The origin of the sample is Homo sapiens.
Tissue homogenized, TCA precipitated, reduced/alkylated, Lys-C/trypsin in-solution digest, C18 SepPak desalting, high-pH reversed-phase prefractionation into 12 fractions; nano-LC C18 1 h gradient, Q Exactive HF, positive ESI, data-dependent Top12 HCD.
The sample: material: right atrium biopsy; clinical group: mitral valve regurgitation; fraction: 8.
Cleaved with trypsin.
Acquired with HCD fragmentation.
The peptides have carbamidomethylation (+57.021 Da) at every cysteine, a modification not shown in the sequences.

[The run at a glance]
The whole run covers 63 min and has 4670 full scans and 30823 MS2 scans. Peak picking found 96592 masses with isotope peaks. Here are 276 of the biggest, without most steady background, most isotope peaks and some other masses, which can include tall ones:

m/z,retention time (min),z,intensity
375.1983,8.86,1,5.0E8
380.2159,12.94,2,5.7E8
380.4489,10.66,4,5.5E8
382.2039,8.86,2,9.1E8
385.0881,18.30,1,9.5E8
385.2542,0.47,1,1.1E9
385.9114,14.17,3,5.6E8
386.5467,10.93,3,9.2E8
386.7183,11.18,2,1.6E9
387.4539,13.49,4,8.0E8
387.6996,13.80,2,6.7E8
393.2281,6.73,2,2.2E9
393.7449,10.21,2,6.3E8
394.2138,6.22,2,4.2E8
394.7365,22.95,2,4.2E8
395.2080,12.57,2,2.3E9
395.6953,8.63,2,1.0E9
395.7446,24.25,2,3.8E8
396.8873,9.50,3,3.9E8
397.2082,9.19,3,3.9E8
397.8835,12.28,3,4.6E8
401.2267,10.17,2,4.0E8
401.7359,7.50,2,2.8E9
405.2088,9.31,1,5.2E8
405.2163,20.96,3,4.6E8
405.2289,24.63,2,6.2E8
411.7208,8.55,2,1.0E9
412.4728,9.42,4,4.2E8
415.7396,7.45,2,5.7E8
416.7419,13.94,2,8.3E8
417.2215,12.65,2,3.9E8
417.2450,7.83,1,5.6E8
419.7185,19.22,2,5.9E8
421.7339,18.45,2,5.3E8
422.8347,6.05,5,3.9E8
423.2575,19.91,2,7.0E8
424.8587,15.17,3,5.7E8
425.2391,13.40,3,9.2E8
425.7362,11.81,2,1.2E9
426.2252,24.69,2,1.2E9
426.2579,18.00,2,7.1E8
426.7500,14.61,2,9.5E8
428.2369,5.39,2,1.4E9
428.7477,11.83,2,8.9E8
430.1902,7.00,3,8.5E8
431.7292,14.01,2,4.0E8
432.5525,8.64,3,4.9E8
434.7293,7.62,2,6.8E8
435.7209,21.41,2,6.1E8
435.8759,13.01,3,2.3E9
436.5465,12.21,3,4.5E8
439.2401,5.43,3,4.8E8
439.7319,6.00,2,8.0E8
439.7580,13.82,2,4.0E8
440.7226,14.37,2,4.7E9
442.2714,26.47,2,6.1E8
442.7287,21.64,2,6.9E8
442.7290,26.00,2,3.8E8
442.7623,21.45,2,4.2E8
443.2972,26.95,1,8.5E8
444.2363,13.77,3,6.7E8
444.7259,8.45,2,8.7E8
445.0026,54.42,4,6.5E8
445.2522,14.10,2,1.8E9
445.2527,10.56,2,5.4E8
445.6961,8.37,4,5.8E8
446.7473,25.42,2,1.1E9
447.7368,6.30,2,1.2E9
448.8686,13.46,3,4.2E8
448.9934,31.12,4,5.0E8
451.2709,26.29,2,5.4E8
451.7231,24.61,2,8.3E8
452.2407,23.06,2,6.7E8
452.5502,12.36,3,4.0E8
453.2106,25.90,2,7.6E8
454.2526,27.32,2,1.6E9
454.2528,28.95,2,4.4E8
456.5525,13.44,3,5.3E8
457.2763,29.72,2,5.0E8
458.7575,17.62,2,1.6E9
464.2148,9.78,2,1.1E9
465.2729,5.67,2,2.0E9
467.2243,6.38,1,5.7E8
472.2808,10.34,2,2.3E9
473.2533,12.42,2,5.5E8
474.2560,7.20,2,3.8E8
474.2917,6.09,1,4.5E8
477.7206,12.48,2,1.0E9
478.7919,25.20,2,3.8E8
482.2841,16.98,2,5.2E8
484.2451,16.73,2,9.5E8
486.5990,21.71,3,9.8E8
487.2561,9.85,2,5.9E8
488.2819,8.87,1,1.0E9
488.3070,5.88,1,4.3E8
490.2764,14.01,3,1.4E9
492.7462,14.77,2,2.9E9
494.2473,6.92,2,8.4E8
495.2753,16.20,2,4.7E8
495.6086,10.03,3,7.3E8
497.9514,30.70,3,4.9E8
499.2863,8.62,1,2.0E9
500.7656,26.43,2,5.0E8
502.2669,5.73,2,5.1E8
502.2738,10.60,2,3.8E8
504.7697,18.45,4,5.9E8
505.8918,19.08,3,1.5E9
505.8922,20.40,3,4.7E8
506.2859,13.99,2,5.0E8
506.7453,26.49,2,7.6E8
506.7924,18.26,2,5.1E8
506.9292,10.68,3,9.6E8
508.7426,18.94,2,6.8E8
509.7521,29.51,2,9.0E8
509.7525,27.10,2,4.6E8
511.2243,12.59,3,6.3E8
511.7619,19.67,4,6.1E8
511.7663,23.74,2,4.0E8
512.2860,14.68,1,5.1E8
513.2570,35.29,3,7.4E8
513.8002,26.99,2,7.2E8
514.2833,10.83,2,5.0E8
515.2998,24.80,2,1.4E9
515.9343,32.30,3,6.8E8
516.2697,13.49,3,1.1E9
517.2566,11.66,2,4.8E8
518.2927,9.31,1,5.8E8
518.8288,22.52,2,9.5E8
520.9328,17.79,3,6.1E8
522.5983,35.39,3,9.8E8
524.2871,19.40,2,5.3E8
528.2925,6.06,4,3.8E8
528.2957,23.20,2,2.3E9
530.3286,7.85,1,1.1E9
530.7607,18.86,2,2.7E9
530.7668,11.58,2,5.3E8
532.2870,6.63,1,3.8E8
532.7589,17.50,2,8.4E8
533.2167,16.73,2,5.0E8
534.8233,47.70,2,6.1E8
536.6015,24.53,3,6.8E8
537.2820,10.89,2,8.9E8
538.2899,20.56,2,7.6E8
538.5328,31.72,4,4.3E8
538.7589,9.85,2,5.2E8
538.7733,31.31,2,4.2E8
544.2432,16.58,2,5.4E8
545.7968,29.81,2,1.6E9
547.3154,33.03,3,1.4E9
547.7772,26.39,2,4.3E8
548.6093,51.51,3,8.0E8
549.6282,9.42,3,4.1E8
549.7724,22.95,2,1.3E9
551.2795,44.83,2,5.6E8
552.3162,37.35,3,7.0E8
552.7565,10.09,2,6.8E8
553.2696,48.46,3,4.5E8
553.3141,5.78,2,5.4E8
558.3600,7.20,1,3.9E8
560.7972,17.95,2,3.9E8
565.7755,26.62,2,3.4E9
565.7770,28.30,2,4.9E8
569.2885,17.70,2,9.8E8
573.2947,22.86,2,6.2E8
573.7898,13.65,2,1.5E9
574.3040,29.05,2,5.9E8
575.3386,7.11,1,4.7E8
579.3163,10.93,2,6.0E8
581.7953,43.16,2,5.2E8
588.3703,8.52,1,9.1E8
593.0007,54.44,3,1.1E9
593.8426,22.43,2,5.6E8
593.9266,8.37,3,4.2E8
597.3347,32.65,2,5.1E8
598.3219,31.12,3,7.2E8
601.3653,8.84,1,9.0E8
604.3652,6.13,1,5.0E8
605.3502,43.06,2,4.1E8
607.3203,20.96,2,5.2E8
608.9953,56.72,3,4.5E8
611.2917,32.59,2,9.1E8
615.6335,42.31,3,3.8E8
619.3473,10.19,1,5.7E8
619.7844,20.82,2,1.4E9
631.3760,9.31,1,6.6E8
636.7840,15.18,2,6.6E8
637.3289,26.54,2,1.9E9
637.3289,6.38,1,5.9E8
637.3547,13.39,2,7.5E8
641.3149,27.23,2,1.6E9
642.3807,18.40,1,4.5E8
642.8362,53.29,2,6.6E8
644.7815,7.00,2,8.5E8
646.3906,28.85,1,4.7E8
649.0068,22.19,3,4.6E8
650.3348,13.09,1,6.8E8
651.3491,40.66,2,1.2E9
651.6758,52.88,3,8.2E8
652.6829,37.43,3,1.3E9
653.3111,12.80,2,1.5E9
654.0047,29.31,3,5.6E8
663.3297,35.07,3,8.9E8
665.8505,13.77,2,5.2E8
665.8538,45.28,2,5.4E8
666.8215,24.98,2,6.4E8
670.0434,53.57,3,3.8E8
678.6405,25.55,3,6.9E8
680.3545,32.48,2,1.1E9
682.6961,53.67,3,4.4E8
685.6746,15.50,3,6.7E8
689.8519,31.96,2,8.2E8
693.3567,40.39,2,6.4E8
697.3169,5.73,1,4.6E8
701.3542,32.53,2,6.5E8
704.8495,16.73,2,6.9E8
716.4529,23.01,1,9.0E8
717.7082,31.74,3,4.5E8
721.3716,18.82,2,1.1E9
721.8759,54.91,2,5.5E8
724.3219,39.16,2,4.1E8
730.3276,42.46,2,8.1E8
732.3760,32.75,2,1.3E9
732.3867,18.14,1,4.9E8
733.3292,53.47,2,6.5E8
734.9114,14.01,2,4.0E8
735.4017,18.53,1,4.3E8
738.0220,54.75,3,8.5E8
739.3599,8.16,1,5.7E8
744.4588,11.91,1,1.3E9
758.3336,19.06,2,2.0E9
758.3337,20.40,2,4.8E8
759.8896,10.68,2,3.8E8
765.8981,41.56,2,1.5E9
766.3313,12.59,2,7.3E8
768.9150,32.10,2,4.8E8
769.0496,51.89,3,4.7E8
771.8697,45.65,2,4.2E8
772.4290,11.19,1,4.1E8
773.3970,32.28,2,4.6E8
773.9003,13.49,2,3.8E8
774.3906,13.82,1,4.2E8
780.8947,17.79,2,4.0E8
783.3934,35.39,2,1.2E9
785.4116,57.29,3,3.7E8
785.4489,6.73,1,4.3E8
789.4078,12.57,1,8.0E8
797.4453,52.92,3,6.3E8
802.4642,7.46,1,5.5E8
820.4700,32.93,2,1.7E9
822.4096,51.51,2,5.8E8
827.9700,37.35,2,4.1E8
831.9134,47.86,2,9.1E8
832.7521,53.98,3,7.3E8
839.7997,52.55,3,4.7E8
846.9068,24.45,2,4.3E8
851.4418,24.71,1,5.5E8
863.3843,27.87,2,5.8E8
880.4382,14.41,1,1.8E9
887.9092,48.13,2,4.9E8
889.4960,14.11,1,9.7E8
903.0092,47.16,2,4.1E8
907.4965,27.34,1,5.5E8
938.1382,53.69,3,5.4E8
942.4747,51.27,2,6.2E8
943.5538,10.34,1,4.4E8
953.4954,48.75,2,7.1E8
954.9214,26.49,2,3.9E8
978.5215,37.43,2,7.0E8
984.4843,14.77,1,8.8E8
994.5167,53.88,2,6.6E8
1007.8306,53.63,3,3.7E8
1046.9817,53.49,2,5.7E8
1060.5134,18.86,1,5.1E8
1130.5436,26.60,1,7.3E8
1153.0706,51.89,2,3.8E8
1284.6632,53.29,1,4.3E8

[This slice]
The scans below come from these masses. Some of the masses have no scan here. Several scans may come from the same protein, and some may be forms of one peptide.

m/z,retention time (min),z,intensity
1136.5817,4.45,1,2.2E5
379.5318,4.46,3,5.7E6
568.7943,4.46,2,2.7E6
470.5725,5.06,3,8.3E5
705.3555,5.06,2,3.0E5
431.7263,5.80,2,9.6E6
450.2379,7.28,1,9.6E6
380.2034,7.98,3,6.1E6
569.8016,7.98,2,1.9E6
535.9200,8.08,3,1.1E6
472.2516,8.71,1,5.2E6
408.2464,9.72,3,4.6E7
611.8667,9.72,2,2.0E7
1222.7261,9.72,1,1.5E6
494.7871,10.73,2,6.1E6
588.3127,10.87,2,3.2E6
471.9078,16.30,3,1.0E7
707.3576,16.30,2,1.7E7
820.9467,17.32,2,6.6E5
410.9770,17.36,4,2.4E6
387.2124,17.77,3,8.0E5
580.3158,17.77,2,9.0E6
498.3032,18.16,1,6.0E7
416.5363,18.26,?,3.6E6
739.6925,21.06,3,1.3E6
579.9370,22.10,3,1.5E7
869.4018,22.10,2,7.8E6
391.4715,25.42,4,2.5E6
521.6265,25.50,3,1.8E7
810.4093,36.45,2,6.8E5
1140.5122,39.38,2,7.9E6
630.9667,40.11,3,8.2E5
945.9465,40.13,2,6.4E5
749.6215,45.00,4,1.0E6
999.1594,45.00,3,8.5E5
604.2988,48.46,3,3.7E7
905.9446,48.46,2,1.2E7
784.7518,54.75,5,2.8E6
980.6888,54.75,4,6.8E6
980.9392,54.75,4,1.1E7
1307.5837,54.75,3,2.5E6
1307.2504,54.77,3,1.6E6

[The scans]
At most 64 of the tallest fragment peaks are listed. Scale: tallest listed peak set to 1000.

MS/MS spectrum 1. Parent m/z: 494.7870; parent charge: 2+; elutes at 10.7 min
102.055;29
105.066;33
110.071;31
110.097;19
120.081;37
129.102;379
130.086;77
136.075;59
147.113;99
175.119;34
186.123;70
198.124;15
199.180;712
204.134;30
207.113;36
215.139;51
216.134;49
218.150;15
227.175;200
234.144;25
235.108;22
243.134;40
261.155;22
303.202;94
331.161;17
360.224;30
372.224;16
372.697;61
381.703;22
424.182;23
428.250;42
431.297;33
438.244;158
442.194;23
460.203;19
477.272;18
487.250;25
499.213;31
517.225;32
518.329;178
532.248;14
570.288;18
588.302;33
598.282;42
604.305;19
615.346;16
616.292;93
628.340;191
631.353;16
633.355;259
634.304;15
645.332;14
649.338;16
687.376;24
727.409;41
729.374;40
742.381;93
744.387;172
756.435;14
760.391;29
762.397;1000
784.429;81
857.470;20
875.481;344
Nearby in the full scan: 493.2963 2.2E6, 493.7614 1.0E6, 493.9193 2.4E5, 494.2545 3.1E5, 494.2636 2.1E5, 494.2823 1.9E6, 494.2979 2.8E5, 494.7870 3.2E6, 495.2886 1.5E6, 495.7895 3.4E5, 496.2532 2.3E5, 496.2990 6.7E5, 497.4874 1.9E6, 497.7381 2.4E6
Ion assignments: 147.113 = y1 +K; 303.202 = y3 +GV; 431.297 = y4 +K; 518.329 = y5 +S; 633.355 = y6 +D; 762.397 = y7 +E; 381.703 = y7(2+); 875.481 = y8 +L; 438.244 = y8(2+); 227.175 = b2 +LL; 129.102 = y1-H2O; 130.086 = y1-NH3; 615.346 = y6-H2O; 744.387 = y7-H2O; 372.697 = y7-H2O(2+); 857.470 = y8-H2O; 199.180 = a2; 186.123 = int(KG); 198.124 = int(SK-H2O); 215.139 = int(LE-CO); 216.134 = int(SK); 243.134 = int(LE); 372.224 = int(SKGV); 102.055 = imm E
Best hit: LLEDSKGVK (0.98)
Probably co-isolated: AATSEGVQVK (2+, m/z 495.27): 331.161 = b4; 460.203 = b5; 517.225 = b6; 616.292 = b7

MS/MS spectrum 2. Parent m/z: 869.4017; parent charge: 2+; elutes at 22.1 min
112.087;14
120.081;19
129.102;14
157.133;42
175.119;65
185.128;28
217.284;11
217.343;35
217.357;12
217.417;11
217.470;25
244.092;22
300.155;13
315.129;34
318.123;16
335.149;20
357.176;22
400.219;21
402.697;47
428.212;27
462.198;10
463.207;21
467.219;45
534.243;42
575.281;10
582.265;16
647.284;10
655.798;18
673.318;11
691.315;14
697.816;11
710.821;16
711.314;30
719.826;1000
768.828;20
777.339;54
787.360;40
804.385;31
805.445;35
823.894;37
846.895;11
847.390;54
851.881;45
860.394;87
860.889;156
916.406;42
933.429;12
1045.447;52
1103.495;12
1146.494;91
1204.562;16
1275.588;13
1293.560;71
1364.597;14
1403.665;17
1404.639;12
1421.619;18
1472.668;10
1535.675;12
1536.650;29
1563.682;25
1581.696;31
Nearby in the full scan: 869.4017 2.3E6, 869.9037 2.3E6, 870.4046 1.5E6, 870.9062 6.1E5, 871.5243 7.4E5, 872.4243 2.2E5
Ion assignments: 175.119 = y1 +R; 335.149 = y2 +C; 463.207 = y3 +Q; 534.243 = y4 +A; 804.385 = y6 +NR; 933.429 = y7 +E; 467.219 = y7(2+); 582.265 = y9(2+) +TE; 655.798 = y10(2+) +F; 691.315 = y11(2+) +A; 719.826 = y12(2+) +G; 777.339 = y13(2+) +D; 185.128 = b2 +AL; 300.155 = b3 +D; 357.176 = b4 +G; 428.212 = b5 +A; 575.281 = b6 +F; 1204.562 = b11; 1275.588 = b12 +A; 1563.682 = b14 +QC; 318.123 = y2-NH3; 673.318 = y5-NH3; 1045.447 = y8-NH3; 1146.494 = y9-NH3; 1293.560 = y10-NH3; 647.284 = y10-NH3(2+); 1364.597 = y11-NH3; 1421.619 = y12-NH3; 710.821 = y12-H2O(2+); 711.314 = y12-NH3(2+); 1535.675 = y13-H2O; 1536.650 = y13-NH3; 768.828 = y13-NH3(2+); 787.360 = b8-H2O; 916.406 = b9-H2O; 157.133 = a2; 400.219 = a5; 860.394 = precursor-H2O(2+); 860.889 = precursor-NH3(2+); 244.092 = int(EN); 112.087 = imm R-NH3; 120.081 = imm F
Best hit: ALDGAFTEENRAQCR (0.99)

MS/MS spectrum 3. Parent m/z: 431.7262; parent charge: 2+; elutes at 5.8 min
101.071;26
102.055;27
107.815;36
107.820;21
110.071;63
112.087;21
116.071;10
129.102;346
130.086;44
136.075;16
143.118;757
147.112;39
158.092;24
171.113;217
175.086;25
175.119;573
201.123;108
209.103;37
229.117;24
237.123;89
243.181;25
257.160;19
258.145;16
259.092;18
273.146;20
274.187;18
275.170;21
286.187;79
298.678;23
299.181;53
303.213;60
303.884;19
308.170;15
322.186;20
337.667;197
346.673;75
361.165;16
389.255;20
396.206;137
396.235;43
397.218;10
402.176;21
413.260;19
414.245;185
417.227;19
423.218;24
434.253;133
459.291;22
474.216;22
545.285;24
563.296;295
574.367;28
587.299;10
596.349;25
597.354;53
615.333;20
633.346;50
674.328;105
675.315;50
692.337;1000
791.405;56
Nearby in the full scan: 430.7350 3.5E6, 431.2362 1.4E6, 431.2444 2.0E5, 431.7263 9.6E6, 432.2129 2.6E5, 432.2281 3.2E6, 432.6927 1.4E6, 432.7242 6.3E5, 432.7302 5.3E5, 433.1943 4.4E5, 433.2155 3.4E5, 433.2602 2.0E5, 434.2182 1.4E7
Ion assignments: 175.119 = y1 +R; 303.213 = y2 +K; 434.253 = y3 +M; 563.296 = y4 +E; 692.337 = y5 +E; 346.673 = y5(2+); 791.405 = y6 +V; 396.206 = y6(2+); 171.113 = b2 +AV; 158.092 = y1-NH3; 286.187 = y2-NH3; 417.227 = y3-NH3; 545.285 = y4-H2O; 273.146 = y4-H2O(2+); 674.328 = y5-H2O; 675.315 = y5-NH3; 337.667 = y5-H2O(2+); 143.118 = a2; 201.123 = int(VE-CO); 229.117 = int(VE); 259.092 = int(EE); 102.055 = imm E; 112.087 = imm R-NH3
Best hit: AVEEMKR (0.99)

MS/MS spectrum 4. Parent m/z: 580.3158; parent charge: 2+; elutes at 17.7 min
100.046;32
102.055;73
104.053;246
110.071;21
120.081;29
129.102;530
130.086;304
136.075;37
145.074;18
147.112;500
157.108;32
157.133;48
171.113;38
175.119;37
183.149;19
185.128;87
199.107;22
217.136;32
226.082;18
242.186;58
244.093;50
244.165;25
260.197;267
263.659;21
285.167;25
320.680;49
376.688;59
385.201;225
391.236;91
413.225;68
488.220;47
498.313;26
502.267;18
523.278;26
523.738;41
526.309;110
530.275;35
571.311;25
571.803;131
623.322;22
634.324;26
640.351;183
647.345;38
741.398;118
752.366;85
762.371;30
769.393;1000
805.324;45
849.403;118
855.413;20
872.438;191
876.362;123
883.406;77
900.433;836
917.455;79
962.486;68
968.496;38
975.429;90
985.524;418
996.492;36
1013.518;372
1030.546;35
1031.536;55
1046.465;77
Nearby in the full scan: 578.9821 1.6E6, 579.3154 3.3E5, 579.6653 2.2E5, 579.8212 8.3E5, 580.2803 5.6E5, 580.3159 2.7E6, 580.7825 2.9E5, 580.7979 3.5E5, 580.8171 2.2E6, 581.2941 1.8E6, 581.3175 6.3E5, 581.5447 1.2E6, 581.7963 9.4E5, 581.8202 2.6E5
Ion assignments: 147.112 = y1 +K; 260.197 = y2 +L; 391.236 = y3 +M; 634.324 = y5 +NE; 502.267 = y8(2+) +QQL; 285.167 = b2 +RQ; 413.225 = b3 +Q; 526.309 = b4 +L; 263.659 = b4(2+); 640.351 = b5 +N; 320.680 = b5(2+); 769.393 = b6 +E; 385.201 = b6(2+); 900.433 = b7 +M; 1013.518 = b8 +L; 129.102 = y1-H2O; 130.086 = y1-NH3; 242.186 = y2-H2O; 623.322 = b5-NH3; 752.366 = b6-NH3; 376.688 = b6-NH3(2+); 883.406 = b7-NH3; 996.492 = b8-NH3; 498.313 = a4; 741.398 = a6; 872.438 = a7; 985.524 = a8; 571.311 = precursor-H2O(2+); 571.803 = precursor-NH3(2+); 226.082 = int(NE-H2O); 244.093 = int(NE); 488.220 = int(LNEM); 102.055 = imm E; 104.053 = imm M
Best hit: RQQLNEMLK (0.99)

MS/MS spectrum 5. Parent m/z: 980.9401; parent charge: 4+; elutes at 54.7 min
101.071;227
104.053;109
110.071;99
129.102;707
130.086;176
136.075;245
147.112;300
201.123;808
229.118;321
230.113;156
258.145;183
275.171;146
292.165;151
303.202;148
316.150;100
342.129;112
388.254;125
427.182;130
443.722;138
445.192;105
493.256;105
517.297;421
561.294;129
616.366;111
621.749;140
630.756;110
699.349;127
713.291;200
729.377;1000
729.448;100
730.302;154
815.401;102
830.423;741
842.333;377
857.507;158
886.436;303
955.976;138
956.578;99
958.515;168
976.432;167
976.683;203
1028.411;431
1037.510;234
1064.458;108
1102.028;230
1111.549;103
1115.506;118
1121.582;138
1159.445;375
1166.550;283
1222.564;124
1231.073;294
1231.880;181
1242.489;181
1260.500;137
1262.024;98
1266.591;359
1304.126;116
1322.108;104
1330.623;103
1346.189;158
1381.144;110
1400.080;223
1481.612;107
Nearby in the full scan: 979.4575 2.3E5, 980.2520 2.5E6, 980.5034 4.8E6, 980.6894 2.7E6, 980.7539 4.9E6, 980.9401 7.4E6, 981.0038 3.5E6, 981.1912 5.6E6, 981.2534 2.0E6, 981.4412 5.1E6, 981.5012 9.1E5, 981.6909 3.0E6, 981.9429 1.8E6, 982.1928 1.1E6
Ion assignments: 147.112 = y1 +K; 275.171 = y2 +Q; 388.254 = y3 +L; 517.297 = y4 +E; 729.377 = y6 +PD; 830.423 = y7 +T; 958.515 = y8 +K; 1121.582 = y9 +Y; 561.294 = y9(2+); 699.349 = y11(2+) +FE; 955.976 = y15(2+); 1037.510 = y16(2+) +Y; 1102.028 = y17(2+) +E; 1166.550 = y18(2+) +E; 1231.073 = y19(2+) +E; 1266.591 = y20(2+) +A; 1330.623 = y21(2+) +Q; 1381.144 = y22(2+) +T; 1115.506 = y26(3+); 229.118 = b2 +DL; 316.150 = b3 +S; 445.192 = b4 +E; 713.291 = b6 +MH; 842.333 = b7 +E; 1028.411 = b8 +W; 1159.445 = b9 +M; 1260.500 = b10 +T; 630.756 = b10(2+); 730.302 = b12(2+) +QA; 1262.024 = b20(2+); 1400.080 = b22(2+) +FE; 1481.612 = b23(2+) +Y; 1064.458 = b25(3+) +KT; 129.102 = y1-H2O; 130.086 = y1-NH3; 258.145 = y2-NH3; 1222.564 = y19-NH3(2+); 1322.108 = y21-NH3(2+); 427.182 = b4-H2O; 1242.489 = b10-H2O; 621.749 = b10-H2O(2+); 201.123 = a2; 976.432 = precursor-NH3(4+); 230.113 = int(TQ); 292.165 = int(YK); 342.129 = int(PDE); 101.071 = imm Q; 104.053 = imm M; 110.071 = imm H; 136.075 = imm Y; 976.683 = precursor-NH3(4+) isotope
Best hit: DLSEMHEWMTQAEEEYLERDFEYKTPDELQK via the M+1 peak (0.99)

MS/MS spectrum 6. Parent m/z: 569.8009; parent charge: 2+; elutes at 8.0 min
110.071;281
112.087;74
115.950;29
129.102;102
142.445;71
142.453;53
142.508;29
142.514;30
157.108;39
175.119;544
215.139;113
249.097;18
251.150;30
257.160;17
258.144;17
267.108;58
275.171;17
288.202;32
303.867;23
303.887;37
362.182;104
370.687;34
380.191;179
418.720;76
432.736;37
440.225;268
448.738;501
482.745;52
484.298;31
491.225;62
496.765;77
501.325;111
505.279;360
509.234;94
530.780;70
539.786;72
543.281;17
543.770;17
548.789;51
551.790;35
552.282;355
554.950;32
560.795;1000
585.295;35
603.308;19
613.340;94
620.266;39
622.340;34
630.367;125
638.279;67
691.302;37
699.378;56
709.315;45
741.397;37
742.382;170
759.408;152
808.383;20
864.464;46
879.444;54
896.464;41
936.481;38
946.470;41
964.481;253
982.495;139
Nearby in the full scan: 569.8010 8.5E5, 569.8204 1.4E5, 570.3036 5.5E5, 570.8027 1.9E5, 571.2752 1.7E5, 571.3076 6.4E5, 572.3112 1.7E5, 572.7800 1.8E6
Ion assignments: 175.119 = y1 +R; 501.325 = y4 +AVR; 630.367 = y5 +E; 759.408 = y6 +E; 896.464 = y7 +H; 448.738 = y7(2+); 505.279 = y8(2+) +L; 380.191 = b3 +ELH; 509.234 = b4 +E; 638.279 = b5 +E; 709.315 = b6 +A; 808.383 = b7 +V; 964.481 = b8 +R; 482.745 = b8(2+); 157.108 = y1-H2O; 484.298 = y4-NH3; 613.340 = y5-NH3; 741.397 = y6-H2O; 742.382 = y6-NH3; 879.444 = y7-NH3; 440.225 = y7-NH3(2+); 496.765 = y8-NH3(2+); 362.182 = b3-H2O; 491.225 = b4-H2O; 620.266 = b5-H2O; 691.302 = b6-H2O; 946.470 = b8-H2O; 215.139 = a2; 560.795 = precursor-H2O(2+); 249.097 = int(HE-H2O); 251.150 = int(LH); 267.108 = int(HE); 110.071 = imm H; 112.087 = imm R-NH3
Best hit: ELHEEAVRR (0.99)

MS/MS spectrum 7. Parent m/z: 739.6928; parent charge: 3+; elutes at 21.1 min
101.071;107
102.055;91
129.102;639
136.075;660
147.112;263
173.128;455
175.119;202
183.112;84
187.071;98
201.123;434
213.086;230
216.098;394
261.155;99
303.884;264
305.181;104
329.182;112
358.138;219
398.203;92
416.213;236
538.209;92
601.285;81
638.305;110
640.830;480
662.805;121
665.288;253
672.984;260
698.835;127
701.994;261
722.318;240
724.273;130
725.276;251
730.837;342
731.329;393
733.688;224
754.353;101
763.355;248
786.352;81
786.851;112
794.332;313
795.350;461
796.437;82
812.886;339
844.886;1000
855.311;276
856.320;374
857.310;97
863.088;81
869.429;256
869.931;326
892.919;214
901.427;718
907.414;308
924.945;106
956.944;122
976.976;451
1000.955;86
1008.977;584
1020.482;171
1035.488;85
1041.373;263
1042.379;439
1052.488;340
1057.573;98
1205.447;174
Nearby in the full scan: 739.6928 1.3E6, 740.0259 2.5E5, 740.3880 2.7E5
Ion assignments: 147.112 = y1 +K; 261.155 = y2 +N; 665.288 = y5 +EQM(+15.99); 794.332 = y6 +E; 907.414 = y7 +L; 730.837 = y11(2+); 795.350 = y12(2+) +E; 844.886 = y13(2+) +V; 901.427 = y14(2+) +L; 1008.977 = y16(2+) +SQ; 672.984 = y16(3+); 1052.488 = y17(2+) +S; 701.994 = y17(3+); 201.123 = b2 +LS; 416.213 = b4 +SQ; 129.102 = y1-H2O; 698.835 = y11-CH4SO(2+); 722.318 = y11-NH3(2+); 763.355 = y12-CH4SO(2+); 786.352 = y12-H2O(2+); 812.886 = y13-CH4SO(2+); 869.429 = y14-CH4SO(2+); 892.919 = y14-NH3(2+); 956.944 = y15-NH3(2+); 976.976 = y16-CH4SO(2+); 183.112 = b2-H2O; 398.203 = b4-H2O; 173.128 = a2; 733.688 = precursor-H2O(3+); 216.098 = int(SQ); 329.182 = int(SQL); 101.071 = imm Q; 102.055 = imm E; 786.851 = y12-H2O(2+) isotope; 869.931 = y14-CH4SO(2+) isotope
Best hit: LSSQLVEHCQKLEEQM(+15.99)NK (0.99)

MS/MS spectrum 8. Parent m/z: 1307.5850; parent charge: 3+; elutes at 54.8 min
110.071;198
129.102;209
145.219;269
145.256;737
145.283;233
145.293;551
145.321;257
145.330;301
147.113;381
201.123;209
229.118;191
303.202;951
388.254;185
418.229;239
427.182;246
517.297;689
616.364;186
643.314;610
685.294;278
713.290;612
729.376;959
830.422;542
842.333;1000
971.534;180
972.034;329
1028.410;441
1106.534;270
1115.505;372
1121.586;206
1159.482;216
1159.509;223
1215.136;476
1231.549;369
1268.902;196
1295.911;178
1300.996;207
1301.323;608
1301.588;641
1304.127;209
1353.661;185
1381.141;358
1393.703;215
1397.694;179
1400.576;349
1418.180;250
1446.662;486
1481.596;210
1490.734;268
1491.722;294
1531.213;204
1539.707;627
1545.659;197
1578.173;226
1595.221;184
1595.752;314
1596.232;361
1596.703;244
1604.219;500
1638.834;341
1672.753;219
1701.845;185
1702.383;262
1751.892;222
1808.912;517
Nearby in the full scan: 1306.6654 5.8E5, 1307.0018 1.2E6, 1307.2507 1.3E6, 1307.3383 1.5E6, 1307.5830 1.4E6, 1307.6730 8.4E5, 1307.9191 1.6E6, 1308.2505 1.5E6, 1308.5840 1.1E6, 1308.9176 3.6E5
Ion assignments: 147.113 = y1 +K; 388.254 = y3 +LQ; 517.297 = y4 +E; 729.376 = y6 +PD; 830.422 = y7 +T; 1121.586 = y9 +YK; 1397.694 = y11 +FE; 1381.141 = y22(2+); 1446.662 = y23(2+) +M; 1539.707 = y24(2+) +W; 1604.219 = y25(2+) +E; 1672.753 = y26(2+) +H; 1268.902 = y30(3+); 229.118 = b2 +DL; 713.290 = b6; 842.333 = b7 +E; 1028.410 = b8 +W; 1481.596 = b23(2+); 1545.659 = b24(2+) +K; 129.102 = y1-H2O; 1595.221 = y25-H2O(2+); 427.182 = b4-H2O; 201.123 = a2; 685.294 = a6; 110.071 = imm H
Best hit: DLSEMHEWMTQAEEEYLERDFEYKTPDELQK via the M+1 peak (0.90)

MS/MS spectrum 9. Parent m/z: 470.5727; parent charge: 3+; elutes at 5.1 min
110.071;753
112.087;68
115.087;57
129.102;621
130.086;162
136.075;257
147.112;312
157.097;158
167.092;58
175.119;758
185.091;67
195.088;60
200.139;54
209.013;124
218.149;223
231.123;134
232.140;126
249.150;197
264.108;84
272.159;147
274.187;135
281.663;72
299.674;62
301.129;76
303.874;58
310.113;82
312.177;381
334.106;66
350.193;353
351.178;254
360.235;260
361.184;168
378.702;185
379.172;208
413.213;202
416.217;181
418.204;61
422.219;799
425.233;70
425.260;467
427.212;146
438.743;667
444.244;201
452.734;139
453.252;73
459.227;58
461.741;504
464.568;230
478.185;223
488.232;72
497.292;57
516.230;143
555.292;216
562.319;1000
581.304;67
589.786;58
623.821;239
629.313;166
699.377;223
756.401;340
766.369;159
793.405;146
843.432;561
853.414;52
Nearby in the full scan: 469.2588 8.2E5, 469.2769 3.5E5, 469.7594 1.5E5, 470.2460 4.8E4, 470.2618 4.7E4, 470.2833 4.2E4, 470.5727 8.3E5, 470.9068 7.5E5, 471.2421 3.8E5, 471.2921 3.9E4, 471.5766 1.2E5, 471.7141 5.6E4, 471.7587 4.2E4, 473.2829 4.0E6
Ion assignments: 175.119 = y1 +R; 232.140 = y2 +G; 360.235 = y3 +K; 497.292 = y4 +H; 249.150 = y4(2+); 299.674 = y5(2+) +T; 555.292 = y9(2+); 623.821 = y10(2+) +H; 416.217 = y10(3+); 301.129 = b2 +YH; 589.786 = b9(2+); 464.568 = precursor-H2O(3+); 110.071 = imm H; 112.087 = imm R-NH3; 136.075 = imm Y
Best hit: YHRPEETHKGR (0.99)

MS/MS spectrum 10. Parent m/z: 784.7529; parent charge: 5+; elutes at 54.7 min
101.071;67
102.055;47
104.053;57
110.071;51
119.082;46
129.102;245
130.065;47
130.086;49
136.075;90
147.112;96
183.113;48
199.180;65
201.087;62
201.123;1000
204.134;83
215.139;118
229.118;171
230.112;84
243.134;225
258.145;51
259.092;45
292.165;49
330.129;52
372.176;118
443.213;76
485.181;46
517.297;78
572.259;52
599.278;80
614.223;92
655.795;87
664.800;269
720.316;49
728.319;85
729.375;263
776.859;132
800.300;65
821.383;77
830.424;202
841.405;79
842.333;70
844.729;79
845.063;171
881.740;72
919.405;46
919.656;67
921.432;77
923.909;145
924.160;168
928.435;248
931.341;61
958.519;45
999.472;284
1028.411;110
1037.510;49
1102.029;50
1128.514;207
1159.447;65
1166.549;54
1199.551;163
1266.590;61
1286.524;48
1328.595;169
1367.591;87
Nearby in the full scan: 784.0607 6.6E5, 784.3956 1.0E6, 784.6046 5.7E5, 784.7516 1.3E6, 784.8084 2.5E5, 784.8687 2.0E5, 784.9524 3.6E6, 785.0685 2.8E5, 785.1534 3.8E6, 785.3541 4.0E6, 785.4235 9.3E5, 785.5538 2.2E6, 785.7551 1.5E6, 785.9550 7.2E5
Ion assignments: 147.112 = y1 +K; 517.297 = y4 +ELQ; 729.375 = y6 +PD; 830.424 = y7 +T; 958.519 = y8 +K; 1037.510 = y16(2+); 1102.029 = y17(2+) +E; 1166.549 = y18(2+) +E; 1266.590 = y20(2+) +AE; 844.729 = y20(3+); 229.118 = b2 +DL; 842.333 = b7; 1028.411 = b8 +W; 1159.447 = b9 +M; 129.102 = y1-H2O; 130.086 = y1-NH3; 258.145 = y2-NH3; 201.123 = a2; 330.129 = int(AEE); 485.181 = int(SEMH); 101.071 = imm Q; 102.055 = imm E; 104.053 = imm M; 110.071 = imm H; 136.075 = imm Y; 845.063 = y20(3+) isotope
Best hit: DLSEMHEWMTQAEEEYLERDFEYKTPDELQK (0.90)

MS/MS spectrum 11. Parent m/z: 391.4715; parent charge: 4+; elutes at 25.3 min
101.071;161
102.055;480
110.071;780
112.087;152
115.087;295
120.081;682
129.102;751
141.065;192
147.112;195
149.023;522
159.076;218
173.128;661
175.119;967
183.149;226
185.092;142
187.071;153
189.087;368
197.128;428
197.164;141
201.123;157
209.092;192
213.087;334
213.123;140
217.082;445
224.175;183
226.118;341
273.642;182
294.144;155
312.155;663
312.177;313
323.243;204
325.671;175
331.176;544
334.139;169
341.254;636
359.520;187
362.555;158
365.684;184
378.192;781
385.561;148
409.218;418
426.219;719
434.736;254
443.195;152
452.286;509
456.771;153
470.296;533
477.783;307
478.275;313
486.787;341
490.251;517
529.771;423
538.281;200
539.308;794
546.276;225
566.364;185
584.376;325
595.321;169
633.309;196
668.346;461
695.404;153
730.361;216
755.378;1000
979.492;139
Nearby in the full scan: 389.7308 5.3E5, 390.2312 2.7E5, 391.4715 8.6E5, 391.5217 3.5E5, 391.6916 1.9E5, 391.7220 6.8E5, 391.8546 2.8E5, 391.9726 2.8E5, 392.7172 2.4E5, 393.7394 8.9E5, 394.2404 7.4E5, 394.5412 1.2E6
Ion assignments: 175.119 = y1 +R; 312.177 = y2 +H; 426.219 = y3 +N; 539.308 = y4 +L; 668.346 = y5 +E; 755.378 = y6 +S; 378.192 = y6(2+); 434.736 = y7(2+) +I; 331.176 = y11(4+); 341.254 = b3 +KLV; 470.296 = b4 +E; 695.404 = b6 +PQ; 325.671 = y5-H2O(2+); 979.492 = y8-NH3; 490.251 = y8-NH3(2+); 538.281 = y9-H2O(2+); 224.175 = b2-H2O; 323.243 = b3-H2O; 452.286 = b4-H2O; 173.128 = int(IS-CO); 189.087 = int(SE-CO); 201.123 = int(IS); 217.082 = int(SE); 226.118 = int(PQ); 101.071 = imm Q; 102.055 = imm E; 110.071 = imm H; 112.087 = imm R-NH3
Best hit: KLVEPQISELNHR (0.99)

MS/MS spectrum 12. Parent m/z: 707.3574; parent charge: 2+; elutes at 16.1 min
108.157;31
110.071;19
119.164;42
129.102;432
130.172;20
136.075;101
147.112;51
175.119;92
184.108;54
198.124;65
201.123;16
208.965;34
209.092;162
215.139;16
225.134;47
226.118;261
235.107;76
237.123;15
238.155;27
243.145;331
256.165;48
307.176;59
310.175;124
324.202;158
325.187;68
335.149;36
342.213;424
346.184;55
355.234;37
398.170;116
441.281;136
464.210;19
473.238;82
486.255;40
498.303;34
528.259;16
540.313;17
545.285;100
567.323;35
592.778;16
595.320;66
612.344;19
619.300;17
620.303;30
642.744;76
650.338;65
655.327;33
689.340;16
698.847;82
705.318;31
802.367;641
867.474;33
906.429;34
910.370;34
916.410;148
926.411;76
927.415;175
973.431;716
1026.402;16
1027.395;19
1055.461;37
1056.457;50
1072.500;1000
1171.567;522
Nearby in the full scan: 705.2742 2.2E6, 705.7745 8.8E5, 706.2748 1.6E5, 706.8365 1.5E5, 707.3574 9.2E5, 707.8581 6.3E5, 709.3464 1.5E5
Ion assignments: 175.119 = y1 +R; 335.149 = y2 +C; 545.285 = y4 +PI; 705.318 = y5 +C; 802.367 = y6 +P; 916.410 = y7 +N; 973.431 = y8 +G; 1072.500 = y9 +V; 1171.567 = y10 +V; 650.338 = y11(2+) +K; 243.145 = b2 +NK; 342.213 = b3 +V; 441.281 = b4 +V; 498.303 = b5 +G; 612.344 = b6 +N; 620.303 = b11(2+); 528.259 = y4-NH3; 225.134 = b2-H2O; 226.118 = b2-NH3; 324.202 = b3-H2O; 325.187 = b3-NH3; 595.320 = b6-NH3; 698.847 = precursor-NH3(2+); 256.165 = int(VVG)
Best hit: NKVVGNPCPICR (0.99)

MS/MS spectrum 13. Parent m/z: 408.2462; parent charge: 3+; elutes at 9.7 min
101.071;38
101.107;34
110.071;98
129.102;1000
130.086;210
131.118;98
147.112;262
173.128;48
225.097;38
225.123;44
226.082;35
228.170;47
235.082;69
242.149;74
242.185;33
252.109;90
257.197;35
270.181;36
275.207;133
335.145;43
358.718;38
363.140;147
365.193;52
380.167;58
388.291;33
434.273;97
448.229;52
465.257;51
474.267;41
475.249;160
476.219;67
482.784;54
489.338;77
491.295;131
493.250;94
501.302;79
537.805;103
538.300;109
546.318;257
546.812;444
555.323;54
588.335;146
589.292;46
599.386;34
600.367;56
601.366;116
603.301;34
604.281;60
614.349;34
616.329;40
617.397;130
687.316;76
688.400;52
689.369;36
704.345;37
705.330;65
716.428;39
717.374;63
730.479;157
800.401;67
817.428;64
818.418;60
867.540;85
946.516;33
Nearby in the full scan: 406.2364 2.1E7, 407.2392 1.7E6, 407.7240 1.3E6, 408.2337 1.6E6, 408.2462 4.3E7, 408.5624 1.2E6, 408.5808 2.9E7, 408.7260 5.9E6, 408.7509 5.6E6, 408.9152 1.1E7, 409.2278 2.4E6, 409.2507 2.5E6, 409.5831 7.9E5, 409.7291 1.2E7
Ion assignments: 147.112 = y1 +K; 275.207 = y2 +K; 388.291 = y3 +L; 489.338 = y4 +T; 617.397 = y5 +Q; 730.479 = y6 +I; 867.540 = y7 +H; 434.273 = y7(2+); 491.295 = y8(2+) +N; 555.323 = y9(2+) +Q; 242.149 = b2 +IQ; 493.250 = b4 +NH; 129.102 = y1-H2O; 130.086 = y1-NH3; 257.197 = y2-H2O; 599.386 = y5-H2O; 600.367 = y5-NH3; 482.784 = y8-NH3(2+); 546.318 = y9-H2O(2+); 546.812 = y9-NH3(2+); 225.123 = b2-NH3; 476.219 = b4-NH3; 817.428 = b7-H2O; 818.418 = b7-NH3; 465.257 = a4; 242.185 = int(LK); 252.109 = int(NH); 365.193 = int(NHI); 380.167 = int(QNH); 101.071 = imm Q; 101.107 = imm K; 110.071 = imm H
Best hit: IQNHIQTLKK (0.99)

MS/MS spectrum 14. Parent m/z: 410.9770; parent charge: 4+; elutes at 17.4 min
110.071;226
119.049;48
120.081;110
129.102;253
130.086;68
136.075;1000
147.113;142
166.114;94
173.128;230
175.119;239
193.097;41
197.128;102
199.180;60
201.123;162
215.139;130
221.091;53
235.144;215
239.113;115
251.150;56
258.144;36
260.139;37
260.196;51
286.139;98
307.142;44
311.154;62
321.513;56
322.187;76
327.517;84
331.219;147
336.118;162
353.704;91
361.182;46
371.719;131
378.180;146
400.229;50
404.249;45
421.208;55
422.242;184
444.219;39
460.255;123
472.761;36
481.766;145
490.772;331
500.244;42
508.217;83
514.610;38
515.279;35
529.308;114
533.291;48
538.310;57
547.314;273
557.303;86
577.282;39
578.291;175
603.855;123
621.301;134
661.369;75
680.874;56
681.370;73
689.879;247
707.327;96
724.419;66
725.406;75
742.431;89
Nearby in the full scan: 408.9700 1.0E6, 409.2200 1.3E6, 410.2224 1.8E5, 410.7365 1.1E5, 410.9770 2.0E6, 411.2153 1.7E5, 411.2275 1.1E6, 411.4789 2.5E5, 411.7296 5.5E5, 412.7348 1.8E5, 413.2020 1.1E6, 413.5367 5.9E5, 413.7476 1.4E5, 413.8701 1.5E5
Ion assignments: 175.119 = y1 +R; 331.219 = y2 +R; 166.114 = y2(2+); 742.431 = y6; 371.719 = y6(2+); 422.242 = y7(2+) +T; 490.772 = y8(2+) +H; 327.517 = y8(3+); 547.314 = y9(2+) +I; 603.855 = y10(2+) +I; 689.879 = y12(2+) +GD; 460.255 = y12(3+); 514.610 = y13(3+) +Y; 724.419 = y6-H2O; 725.406 = y6-NH3; 481.766 = y8-H2O(2+); 538.310 = y9-H2O(2+); 680.874 = y12-H2O(2+); 681.370 = y12-NH3(2+); 235.144 = a2; 193.097 = int(YG-CO); 221.091 = int(YG); 239.113 = int(HT); 251.150 = int(IH); 286.139 = int(GDI); 336.118 = int(YGD); 400.229 = int(KDR); 110.071 = imm H; 136.075 = imm Y
Best hit: VYGDIIHTPAKDRR (0.99)

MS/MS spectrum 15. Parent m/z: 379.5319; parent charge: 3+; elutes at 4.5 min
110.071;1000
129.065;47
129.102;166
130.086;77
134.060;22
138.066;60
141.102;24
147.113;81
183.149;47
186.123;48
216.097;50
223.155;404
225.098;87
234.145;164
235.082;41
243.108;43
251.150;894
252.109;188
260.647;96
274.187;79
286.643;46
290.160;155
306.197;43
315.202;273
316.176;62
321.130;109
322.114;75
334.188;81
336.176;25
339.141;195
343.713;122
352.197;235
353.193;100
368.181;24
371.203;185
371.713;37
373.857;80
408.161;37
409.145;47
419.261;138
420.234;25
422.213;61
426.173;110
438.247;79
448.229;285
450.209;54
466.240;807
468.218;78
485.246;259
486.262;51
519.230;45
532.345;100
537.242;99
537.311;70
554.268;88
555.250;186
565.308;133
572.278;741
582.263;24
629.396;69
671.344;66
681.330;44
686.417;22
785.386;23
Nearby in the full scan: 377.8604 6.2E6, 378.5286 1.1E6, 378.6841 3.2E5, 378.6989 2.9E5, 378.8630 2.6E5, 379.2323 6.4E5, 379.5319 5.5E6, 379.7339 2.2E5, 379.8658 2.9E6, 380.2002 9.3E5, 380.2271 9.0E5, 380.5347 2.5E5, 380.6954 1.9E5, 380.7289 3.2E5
Ion assignments: 147.113 = y1 +K; 234.145 = y2 +S; 371.203 = y3 +H; 485.246 = y4 +N; 572.278 = y5 +S; 286.643 = y5(2+); 671.344 = y6 +V; 336.176 = y6(2+); 785.386 = y7 +N; 251.150 = b2 +HL; 352.197 = b3 +T; 466.240 = b4 +N; 565.308 = b5 +V; 129.102 = y1-H2O; 130.086 = y1-NH3; 353.193 = y3-H2O; 468.218 = y4-NH3; 554.268 = y5-H2O; 555.250 = y5-NH3; 334.188 = b3-H2O; 448.229 = b4-H2O; 223.155 = a2; 438.247 = a4; 537.311 = a5; 373.857 = precursor-NH3(3+); 216.097 = int(TN); 225.098 = int(HS); 252.109 = int(NH); 321.130 = int(SNH-H2O); 339.141 = int(SNH); 426.173 = int(SNHS); 110.071 = imm H
Best hit: HLTNVSNHSK (0.99)

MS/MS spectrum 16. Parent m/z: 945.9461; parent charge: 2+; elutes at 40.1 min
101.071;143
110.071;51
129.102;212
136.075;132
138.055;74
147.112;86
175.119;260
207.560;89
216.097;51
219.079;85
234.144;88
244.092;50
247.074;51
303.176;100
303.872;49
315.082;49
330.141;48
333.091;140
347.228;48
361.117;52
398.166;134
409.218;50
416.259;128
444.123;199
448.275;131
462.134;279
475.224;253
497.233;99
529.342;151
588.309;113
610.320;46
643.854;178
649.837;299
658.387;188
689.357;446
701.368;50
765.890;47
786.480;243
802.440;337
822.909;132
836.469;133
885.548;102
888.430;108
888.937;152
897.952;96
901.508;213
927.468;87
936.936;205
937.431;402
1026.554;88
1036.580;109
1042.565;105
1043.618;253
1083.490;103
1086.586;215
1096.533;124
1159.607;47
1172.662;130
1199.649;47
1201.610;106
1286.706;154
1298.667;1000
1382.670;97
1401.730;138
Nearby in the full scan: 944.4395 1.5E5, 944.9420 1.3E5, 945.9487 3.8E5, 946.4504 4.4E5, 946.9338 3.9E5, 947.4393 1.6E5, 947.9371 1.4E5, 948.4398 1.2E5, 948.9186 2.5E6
Ion assignments: 175.119 = y1 +R; 303.176 = y2 +Q; 416.259 = y3 +L; 529.342 = y4 +L; 658.387 = y5 +E; 786.480 = y6 +K; 885.548 = y7 +V; 1043.618 = y9 +GT; 1172.662 = y10 +E; 1286.706 = y11 +N; 643.854 = y11(2+); 1401.730 = y12 +D; 701.368 = y12(2+); 765.890 = y13(2+) +E; 822.909 = y14(2+) +N; 888.430 = y15(2+) +M; 247.074 = b2 +DM; 361.117 = b3 +N; 219.079 = a2; 936.936 = precursor-H2O(2+); 937.431 = precursor-NH3(2+); 101.071 = imm Q; 888.937 = y15(2+) isotope
Best hit: DMNEDNEGTVKELLQR (0.99)

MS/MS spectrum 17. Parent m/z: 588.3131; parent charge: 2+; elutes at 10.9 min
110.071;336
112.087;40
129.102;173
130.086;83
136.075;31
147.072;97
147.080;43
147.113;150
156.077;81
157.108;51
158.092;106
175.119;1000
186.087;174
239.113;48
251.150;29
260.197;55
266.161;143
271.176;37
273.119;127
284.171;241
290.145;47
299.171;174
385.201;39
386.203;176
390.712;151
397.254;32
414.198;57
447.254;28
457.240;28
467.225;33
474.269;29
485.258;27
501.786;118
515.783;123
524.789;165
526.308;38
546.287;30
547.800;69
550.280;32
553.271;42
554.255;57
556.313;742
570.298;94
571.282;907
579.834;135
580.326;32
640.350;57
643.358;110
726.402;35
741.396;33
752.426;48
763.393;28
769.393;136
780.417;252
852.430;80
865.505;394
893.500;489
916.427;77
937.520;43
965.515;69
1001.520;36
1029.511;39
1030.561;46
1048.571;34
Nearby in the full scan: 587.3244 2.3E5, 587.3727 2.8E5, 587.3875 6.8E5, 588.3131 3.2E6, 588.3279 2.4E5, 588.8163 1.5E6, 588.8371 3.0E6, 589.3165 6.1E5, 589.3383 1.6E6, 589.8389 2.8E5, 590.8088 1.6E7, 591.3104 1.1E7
Ion assignments: no ion series assigned
Best hit: no reliable match
Part of the spectrum fits: RILMEHIHK (2+, m/z 588.84): 147.113 = y1; 284.171 = y2; 397.254 = y3; 643.358 = b5; 780.417 = b6; 893.500 = b7; 1030.561 = b8

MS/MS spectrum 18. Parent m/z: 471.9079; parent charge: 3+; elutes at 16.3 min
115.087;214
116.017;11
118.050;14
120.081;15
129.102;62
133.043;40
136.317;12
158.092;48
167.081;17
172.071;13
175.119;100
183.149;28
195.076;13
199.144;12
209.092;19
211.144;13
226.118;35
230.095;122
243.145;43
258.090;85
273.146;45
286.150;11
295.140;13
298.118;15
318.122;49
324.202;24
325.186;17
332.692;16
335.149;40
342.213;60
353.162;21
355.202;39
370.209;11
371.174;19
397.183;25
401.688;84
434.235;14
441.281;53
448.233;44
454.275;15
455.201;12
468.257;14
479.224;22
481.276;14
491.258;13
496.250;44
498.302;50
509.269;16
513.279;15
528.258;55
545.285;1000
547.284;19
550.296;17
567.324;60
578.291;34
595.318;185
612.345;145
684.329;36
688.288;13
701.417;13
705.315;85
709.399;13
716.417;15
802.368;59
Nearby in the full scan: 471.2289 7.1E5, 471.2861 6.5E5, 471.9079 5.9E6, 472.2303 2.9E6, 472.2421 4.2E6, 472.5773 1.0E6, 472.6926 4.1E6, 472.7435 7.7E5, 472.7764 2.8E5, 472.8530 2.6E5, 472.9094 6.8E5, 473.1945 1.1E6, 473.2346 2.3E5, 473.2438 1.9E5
The same neutral mass as scan 12, in a different charge state and at about the same time. Shared peaks include that scan's b4, b5, b6, y1, y2, y4, y5 and y6.
Ion assignments: 175.119 = y1 +R; 335.149 = y2 +C; 448.233 = y3 +I; 545.285 = y4 +P; 273.146 = y4(2+); 705.315 = y5 +C; 353.162 = y5(2+); 802.368 = y6 +P; 401.688 = y6(2+); 243.145 = b2 +NK; 342.213 = b3 +V; 441.281 = b4 +V; 498.302 = b5 +G; 612.345 = b6 +N; 709.399 = b7 +P; 355.202 = b7(2+); 158.092 = y1-NH3; 318.122 = y2-NH3; 528.258 = y4-NH3; 688.288 = y5-NH3; 226.118 = b2-NH3; 324.202 = b3-H2O; 325.186 = b3-NH3; 481.276 = b5-NH3; 595.318 = b6-NH3; 172.071 = int(GN); 183.149 = int(PI-CO); 199.144 = int(VV); 211.144 = int(PI); 230.095 = int(PC-CO); 258.090 = int(PC); 370.209 = int(VVGN); 371.174 = int(CPI); 133.043 = imm C(cam)
Best hit: NKVVGNPCPICR (0.99)

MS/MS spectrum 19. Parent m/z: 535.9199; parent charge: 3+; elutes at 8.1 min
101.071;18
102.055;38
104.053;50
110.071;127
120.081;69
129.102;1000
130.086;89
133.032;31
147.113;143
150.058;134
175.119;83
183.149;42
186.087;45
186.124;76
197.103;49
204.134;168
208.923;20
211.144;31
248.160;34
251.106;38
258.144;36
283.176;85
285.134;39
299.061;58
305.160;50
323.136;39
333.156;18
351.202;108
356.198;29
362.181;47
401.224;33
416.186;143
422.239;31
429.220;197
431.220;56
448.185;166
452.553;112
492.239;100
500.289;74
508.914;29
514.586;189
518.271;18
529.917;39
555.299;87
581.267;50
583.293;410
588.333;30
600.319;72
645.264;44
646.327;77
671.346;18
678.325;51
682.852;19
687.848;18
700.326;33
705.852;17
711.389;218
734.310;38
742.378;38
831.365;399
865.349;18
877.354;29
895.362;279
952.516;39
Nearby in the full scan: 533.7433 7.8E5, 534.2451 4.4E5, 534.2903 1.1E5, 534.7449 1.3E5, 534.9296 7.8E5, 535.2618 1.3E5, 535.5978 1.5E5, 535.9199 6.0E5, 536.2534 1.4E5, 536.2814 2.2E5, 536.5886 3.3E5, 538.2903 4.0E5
Ion assignments: 150.058 = y1 +M; 251.106 = y2 +T; 895.362 = y7; 448.185 = y7(2+); 429.220 = b4; 583.293 = b6 +PG; 711.389 = b7 +K; 356.198 = b7(2+); 678.325 = b12(2+); 734.310 = y6-CH4SO; 831.365 = y7-CH4SO; 877.354 = y7-H2O; 416.186 = y7-CH4SO(2+); 197.103 = b2-NH3; 401.224 = a4; 555.299 = a6; 514.586 = precursor-CH4SO(3+); 529.917 = precursor-H2O(3+); 283.176 = int(PGK); 645.264 = int(PM(+15.99)RED); 102.055 = imm E; 104.053 = imm M
Best hit: GRNTPGKPM(+15.99)REDTM (0.90)

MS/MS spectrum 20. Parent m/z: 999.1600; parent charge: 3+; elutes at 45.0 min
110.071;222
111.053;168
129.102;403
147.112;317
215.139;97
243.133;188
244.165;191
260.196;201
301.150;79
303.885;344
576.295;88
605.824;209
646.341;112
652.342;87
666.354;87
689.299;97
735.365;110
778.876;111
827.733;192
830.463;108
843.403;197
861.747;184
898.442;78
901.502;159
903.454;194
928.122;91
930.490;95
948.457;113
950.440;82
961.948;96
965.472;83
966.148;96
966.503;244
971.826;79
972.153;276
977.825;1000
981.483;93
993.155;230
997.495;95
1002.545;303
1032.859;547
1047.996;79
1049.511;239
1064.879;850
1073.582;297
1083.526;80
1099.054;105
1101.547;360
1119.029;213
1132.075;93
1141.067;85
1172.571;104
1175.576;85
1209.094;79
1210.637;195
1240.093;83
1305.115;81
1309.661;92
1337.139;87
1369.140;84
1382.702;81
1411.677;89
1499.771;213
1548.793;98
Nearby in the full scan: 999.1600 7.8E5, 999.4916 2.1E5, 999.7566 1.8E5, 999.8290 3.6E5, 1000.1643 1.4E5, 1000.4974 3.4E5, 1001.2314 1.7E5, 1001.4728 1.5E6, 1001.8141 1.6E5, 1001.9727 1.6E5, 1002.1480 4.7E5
Ion assignments: 147.112 = y1 +K; 260.196 = y2 +L; 646.341 = y5 +EEQ; 830.463 = y7 +AL; 901.502 = y8 +A; 1002.545 = y9 +T; 1073.582 = y10 +A; 1210.637 = y11 +H; 605.824 = y11(2+); 1382.702 = y13 +GD; 735.365 = y14(2+) +S; 778.876 = y15(2+) +S; 843.403 = y16(2+) +E; 950.440 = y18(2+) +VD; 1049.511 = y20(2+) +VV; 1099.054 = y21(2+) +V; 1172.571 = y22(2+) +M(+15.99); 928.122 = y26(3+); 301.150 = b3 +VNS; 652.342 = b6 +LTH; 898.442 = b8 +M(+15.99)V; 961.948 = b18(2+); 1047.996 = b20(2+) +AT; 1083.526 = b21(2+) +A; 1119.029 = b22(2+) +A; 1175.576 = b23(2+) +L; 1240.093 = b24(2+) +E; 129.102 = y1-H2O; 977.825 = precursor-CH4SO(3+); 993.155 = precursor-H2O(3+); 110.071 = imm H
Best hit: VNSLTHM(+15.99)VVVVDESSGDHATAALEEQLK (0.99)

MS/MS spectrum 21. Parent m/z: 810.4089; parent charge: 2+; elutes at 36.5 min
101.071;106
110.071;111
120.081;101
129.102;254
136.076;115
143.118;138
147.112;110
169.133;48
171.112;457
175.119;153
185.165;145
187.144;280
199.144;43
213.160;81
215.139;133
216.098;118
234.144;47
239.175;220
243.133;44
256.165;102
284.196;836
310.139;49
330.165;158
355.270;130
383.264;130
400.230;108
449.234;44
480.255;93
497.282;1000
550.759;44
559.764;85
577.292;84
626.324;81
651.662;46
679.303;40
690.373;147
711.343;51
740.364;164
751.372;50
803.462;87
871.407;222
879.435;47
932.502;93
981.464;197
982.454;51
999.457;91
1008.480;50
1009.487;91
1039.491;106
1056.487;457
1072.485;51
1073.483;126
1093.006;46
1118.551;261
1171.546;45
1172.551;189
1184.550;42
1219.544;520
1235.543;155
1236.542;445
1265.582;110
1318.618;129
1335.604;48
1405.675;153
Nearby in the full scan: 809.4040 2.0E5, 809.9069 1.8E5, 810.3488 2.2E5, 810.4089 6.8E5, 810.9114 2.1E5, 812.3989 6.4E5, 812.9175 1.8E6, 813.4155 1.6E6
Ion assignments: 147.112 = y1 +K; 234.144 = y2 +S; 449.234 = y4 +QS; 577.292 = y5 +Q; 690.373 = y6 +I; 803.462 = y7 +I; 932.502 = y8 +E; 1405.675 = y13; 215.139 = b2 +TL; 330.165 = b3 +N(+0.98); 129.102 = y1-H2O; 751.372 = y14-NH3(2+); 187.144 = a2; 101.071 = imm Q
Best hit: TLN(+0.98)ATGEEIIQQSSK (0.99)

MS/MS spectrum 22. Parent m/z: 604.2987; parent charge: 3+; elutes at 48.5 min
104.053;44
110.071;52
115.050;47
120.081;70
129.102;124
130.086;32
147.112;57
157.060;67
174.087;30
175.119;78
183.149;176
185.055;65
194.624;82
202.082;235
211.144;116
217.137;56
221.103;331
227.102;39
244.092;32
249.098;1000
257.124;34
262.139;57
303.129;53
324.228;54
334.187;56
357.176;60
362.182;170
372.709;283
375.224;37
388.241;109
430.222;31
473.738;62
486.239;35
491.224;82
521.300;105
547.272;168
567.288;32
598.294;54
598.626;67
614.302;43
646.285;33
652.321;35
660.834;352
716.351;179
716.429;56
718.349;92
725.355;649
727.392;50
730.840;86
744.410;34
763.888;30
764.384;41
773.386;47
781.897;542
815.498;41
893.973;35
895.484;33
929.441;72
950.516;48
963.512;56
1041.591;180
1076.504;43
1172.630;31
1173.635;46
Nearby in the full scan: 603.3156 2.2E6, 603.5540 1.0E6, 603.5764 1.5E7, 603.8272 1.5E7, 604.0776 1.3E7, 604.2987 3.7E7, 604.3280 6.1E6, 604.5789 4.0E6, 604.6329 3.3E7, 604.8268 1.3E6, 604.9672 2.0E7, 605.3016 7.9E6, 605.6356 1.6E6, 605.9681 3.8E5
Ion assignments: 175.119 = y1 +R; 388.241 = y3 +GR; 194.624 = y3(2+); 744.410 = y6 +LQD; 372.709 = y6(2+); 430.222 = y7(2+) +D; 473.738 = y8(2+) +S; 547.272 = y9(2+) +F; 660.834 = y11(2+) +NL; 725.355 = y12(2+) +E; 781.897 = y13(2+) +I; 567.288 = y14(3+) +H; 249.098 = b2 +(-17.03)-QH; 362.182 = b3 +I; 491.224 = b4 +E; 718.349 = b6 +NL; 486.239 = y4-NH3; 614.302 = y5-NH3; 929.441 = y8-NH3; 1076.504 = y9-NH3; 652.321 = y11-NH3(2+); 716.351 = y12-H2O(2+); 773.386 = y13-NH3(2+); 221.103 = a2; 334.187 = a3; 598.294 = precursor-H2O(3+); 598.626 = precursor-NH3(3+); 244.092 = int(EN); 357.176 = int(IEN); 110.071 = imm H; 120.081 = imm F
Best hit: (-17.03)-QHIENLFSDLQDGRR (0.99)
Probably co-isolated: SNTPILVDGKDVMPEVNKVLDK (4+, m/z 603.58): 147.112 = y1; 202.082 = b2; 262.139 = y2; 303.129 = b3; 375.224 = y3; 716.429 = y6; 815.498 = y7; 1041.591 = y9; 1172.630 = y10

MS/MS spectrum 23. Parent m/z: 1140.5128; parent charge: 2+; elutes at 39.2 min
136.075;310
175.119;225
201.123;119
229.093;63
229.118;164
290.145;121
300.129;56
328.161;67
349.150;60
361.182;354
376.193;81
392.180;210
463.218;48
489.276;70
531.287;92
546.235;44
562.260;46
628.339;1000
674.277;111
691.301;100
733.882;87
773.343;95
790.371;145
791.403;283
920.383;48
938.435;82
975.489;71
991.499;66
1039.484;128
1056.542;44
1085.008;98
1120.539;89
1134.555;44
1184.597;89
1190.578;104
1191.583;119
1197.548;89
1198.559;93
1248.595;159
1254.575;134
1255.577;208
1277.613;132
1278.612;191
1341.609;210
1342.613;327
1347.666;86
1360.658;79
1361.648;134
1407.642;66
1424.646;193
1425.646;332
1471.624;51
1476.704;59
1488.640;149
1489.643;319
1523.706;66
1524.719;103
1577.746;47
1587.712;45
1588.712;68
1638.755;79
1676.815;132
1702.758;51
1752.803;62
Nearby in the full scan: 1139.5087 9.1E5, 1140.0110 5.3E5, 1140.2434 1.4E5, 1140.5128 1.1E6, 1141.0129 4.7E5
Ion assignments: 175.119 = y1 +R; 376.193 = y3 +NS; 489.276 = y4 +L; 991.499 = y8; 1120.539 = y9 +E; 1248.595 = y10 +Q; 1347.666 = y11 +V; 1476.704 = y12 +E; 1577.746 = y13 +T; 201.123 = b2 +LS; 1056.542 = y9-CH4SO; 1184.597 = y10-CH4SO
Best hit: LSEDEETEVQEQM(+15.99)NLLNSR (0.90)

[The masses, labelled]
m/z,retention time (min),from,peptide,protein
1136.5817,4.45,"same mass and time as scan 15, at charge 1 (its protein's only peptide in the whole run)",HLTNVSNHSK,ARHGAP10 (rests on one peptide)
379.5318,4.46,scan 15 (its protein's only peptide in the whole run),HLTNVSNHSK,ARHGAP10 (rests on one peptide)
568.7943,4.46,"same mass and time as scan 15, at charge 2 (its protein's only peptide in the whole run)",HLTNVSNHSK,ARHGAP10 (rests on one peptide)
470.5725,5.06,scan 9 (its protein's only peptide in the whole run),YHRPEETHKGR,CCAR1 (rests on one peptide)
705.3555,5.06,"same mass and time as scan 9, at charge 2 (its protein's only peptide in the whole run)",YHRPEETHKGR,CCAR1 (rests on one peptide)
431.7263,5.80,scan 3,AVEEMKR,DMD (or a close relative)
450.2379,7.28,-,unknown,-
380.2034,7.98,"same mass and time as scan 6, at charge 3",ELHEEAVRR,DMD
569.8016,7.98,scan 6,ELHEEAVRR,DMD
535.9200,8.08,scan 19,GRNTPGKPM(+15.99)REDTM,DMD
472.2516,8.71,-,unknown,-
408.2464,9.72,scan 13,IQNHIQTLKK,DMD
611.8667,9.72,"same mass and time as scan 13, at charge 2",IQNHIQTLKK,DMD
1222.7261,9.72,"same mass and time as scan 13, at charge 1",IQNHIQTLKK,DMD
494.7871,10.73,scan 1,LLEDSKGVK,DMD
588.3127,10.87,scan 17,unknown,-
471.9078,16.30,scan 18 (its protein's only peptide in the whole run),NKVVGNPCPICR,MRPS18B (rests on one peptide)
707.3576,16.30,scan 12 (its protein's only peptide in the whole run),NKVVGNPCPICR,MRPS18B (rests on one peptide)
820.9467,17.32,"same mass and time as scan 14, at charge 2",VYGDIIHTPAKDRR,ALDH5A1
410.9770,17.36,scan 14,VYGDIIHTPAKDRR,ALDH5A1
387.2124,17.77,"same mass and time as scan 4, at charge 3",RQQLNEMLK,DMD
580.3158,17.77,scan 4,RQQLNEMLK,DMD
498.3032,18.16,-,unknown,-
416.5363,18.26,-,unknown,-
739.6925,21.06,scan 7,LSSQLVEHCQKLEEQM(+15.99)NK,DMD
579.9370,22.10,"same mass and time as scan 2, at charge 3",ALDGAFTEENRAQCR,TLN1
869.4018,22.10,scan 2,ALDGAFTEENRAQCR,TLN1
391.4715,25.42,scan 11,KLVEPQISELNHR,DMD
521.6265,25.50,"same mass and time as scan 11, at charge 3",KLVEPQISELNHR,DMD
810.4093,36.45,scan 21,TLN(+0.98)ATGEEIIQQSSK,DMD
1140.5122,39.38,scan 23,LSEDEETEVQEQM(+15.99)NLLNSR,DMD
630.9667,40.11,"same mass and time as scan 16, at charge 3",DMNEDNEGTVKELLQR,DMD
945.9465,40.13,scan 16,DMNEDNEGTVKELLQR,DMD
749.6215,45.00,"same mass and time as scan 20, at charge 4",VNSLTHM(+15.99)VVVVDESSGDHATAALEEQLK,DMD
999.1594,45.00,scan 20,VNSLTHM(+15.99)VVVVDESSGDHATAALEEQLK,DMD
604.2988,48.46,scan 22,(-17.03)-QHIENLFSDLQDGRR,DMD
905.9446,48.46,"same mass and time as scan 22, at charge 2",(-17.03)-QHIENLFSDLQDGRR,DMD
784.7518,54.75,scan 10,DLSEMHEWMTQAEEEYLERDFEYKTPDELQK,DMD
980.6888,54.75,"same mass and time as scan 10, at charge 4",DLSEMHEWMTQAEEEYLERDFEYKTPDELQK,DMD
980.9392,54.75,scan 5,DLSEMHEWMTQAEEEYLERDFEYKTPDELQK via the M+1 peak,DMD
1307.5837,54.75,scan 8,DLSEMHEWMTQAEEEYLERDFEYKTPDELQK via the M+1 peak,DMD
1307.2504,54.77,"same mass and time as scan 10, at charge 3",DLSEMHEWMTQAEEEYLERDFEYKTPDELQK,DMD

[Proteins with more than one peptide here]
- Scans 1, 3, 4, 5, 6, 7, 8, 10, 11, 13, 16, 19, 20, 21, 22 and 23: 14 peptides of Dystrophin (DMD, P11532). These scans cover residues 35-49, 412-430, 507-534, 1032-1049, 1053-1062, 1165-1202, 1353-1361, 1751-1763, 1815-1830, 2161-2175, 2572-2580, 2724-2732 and 3672-3685 of its 3685 residues. 1 of the peptides could also come from a close relative.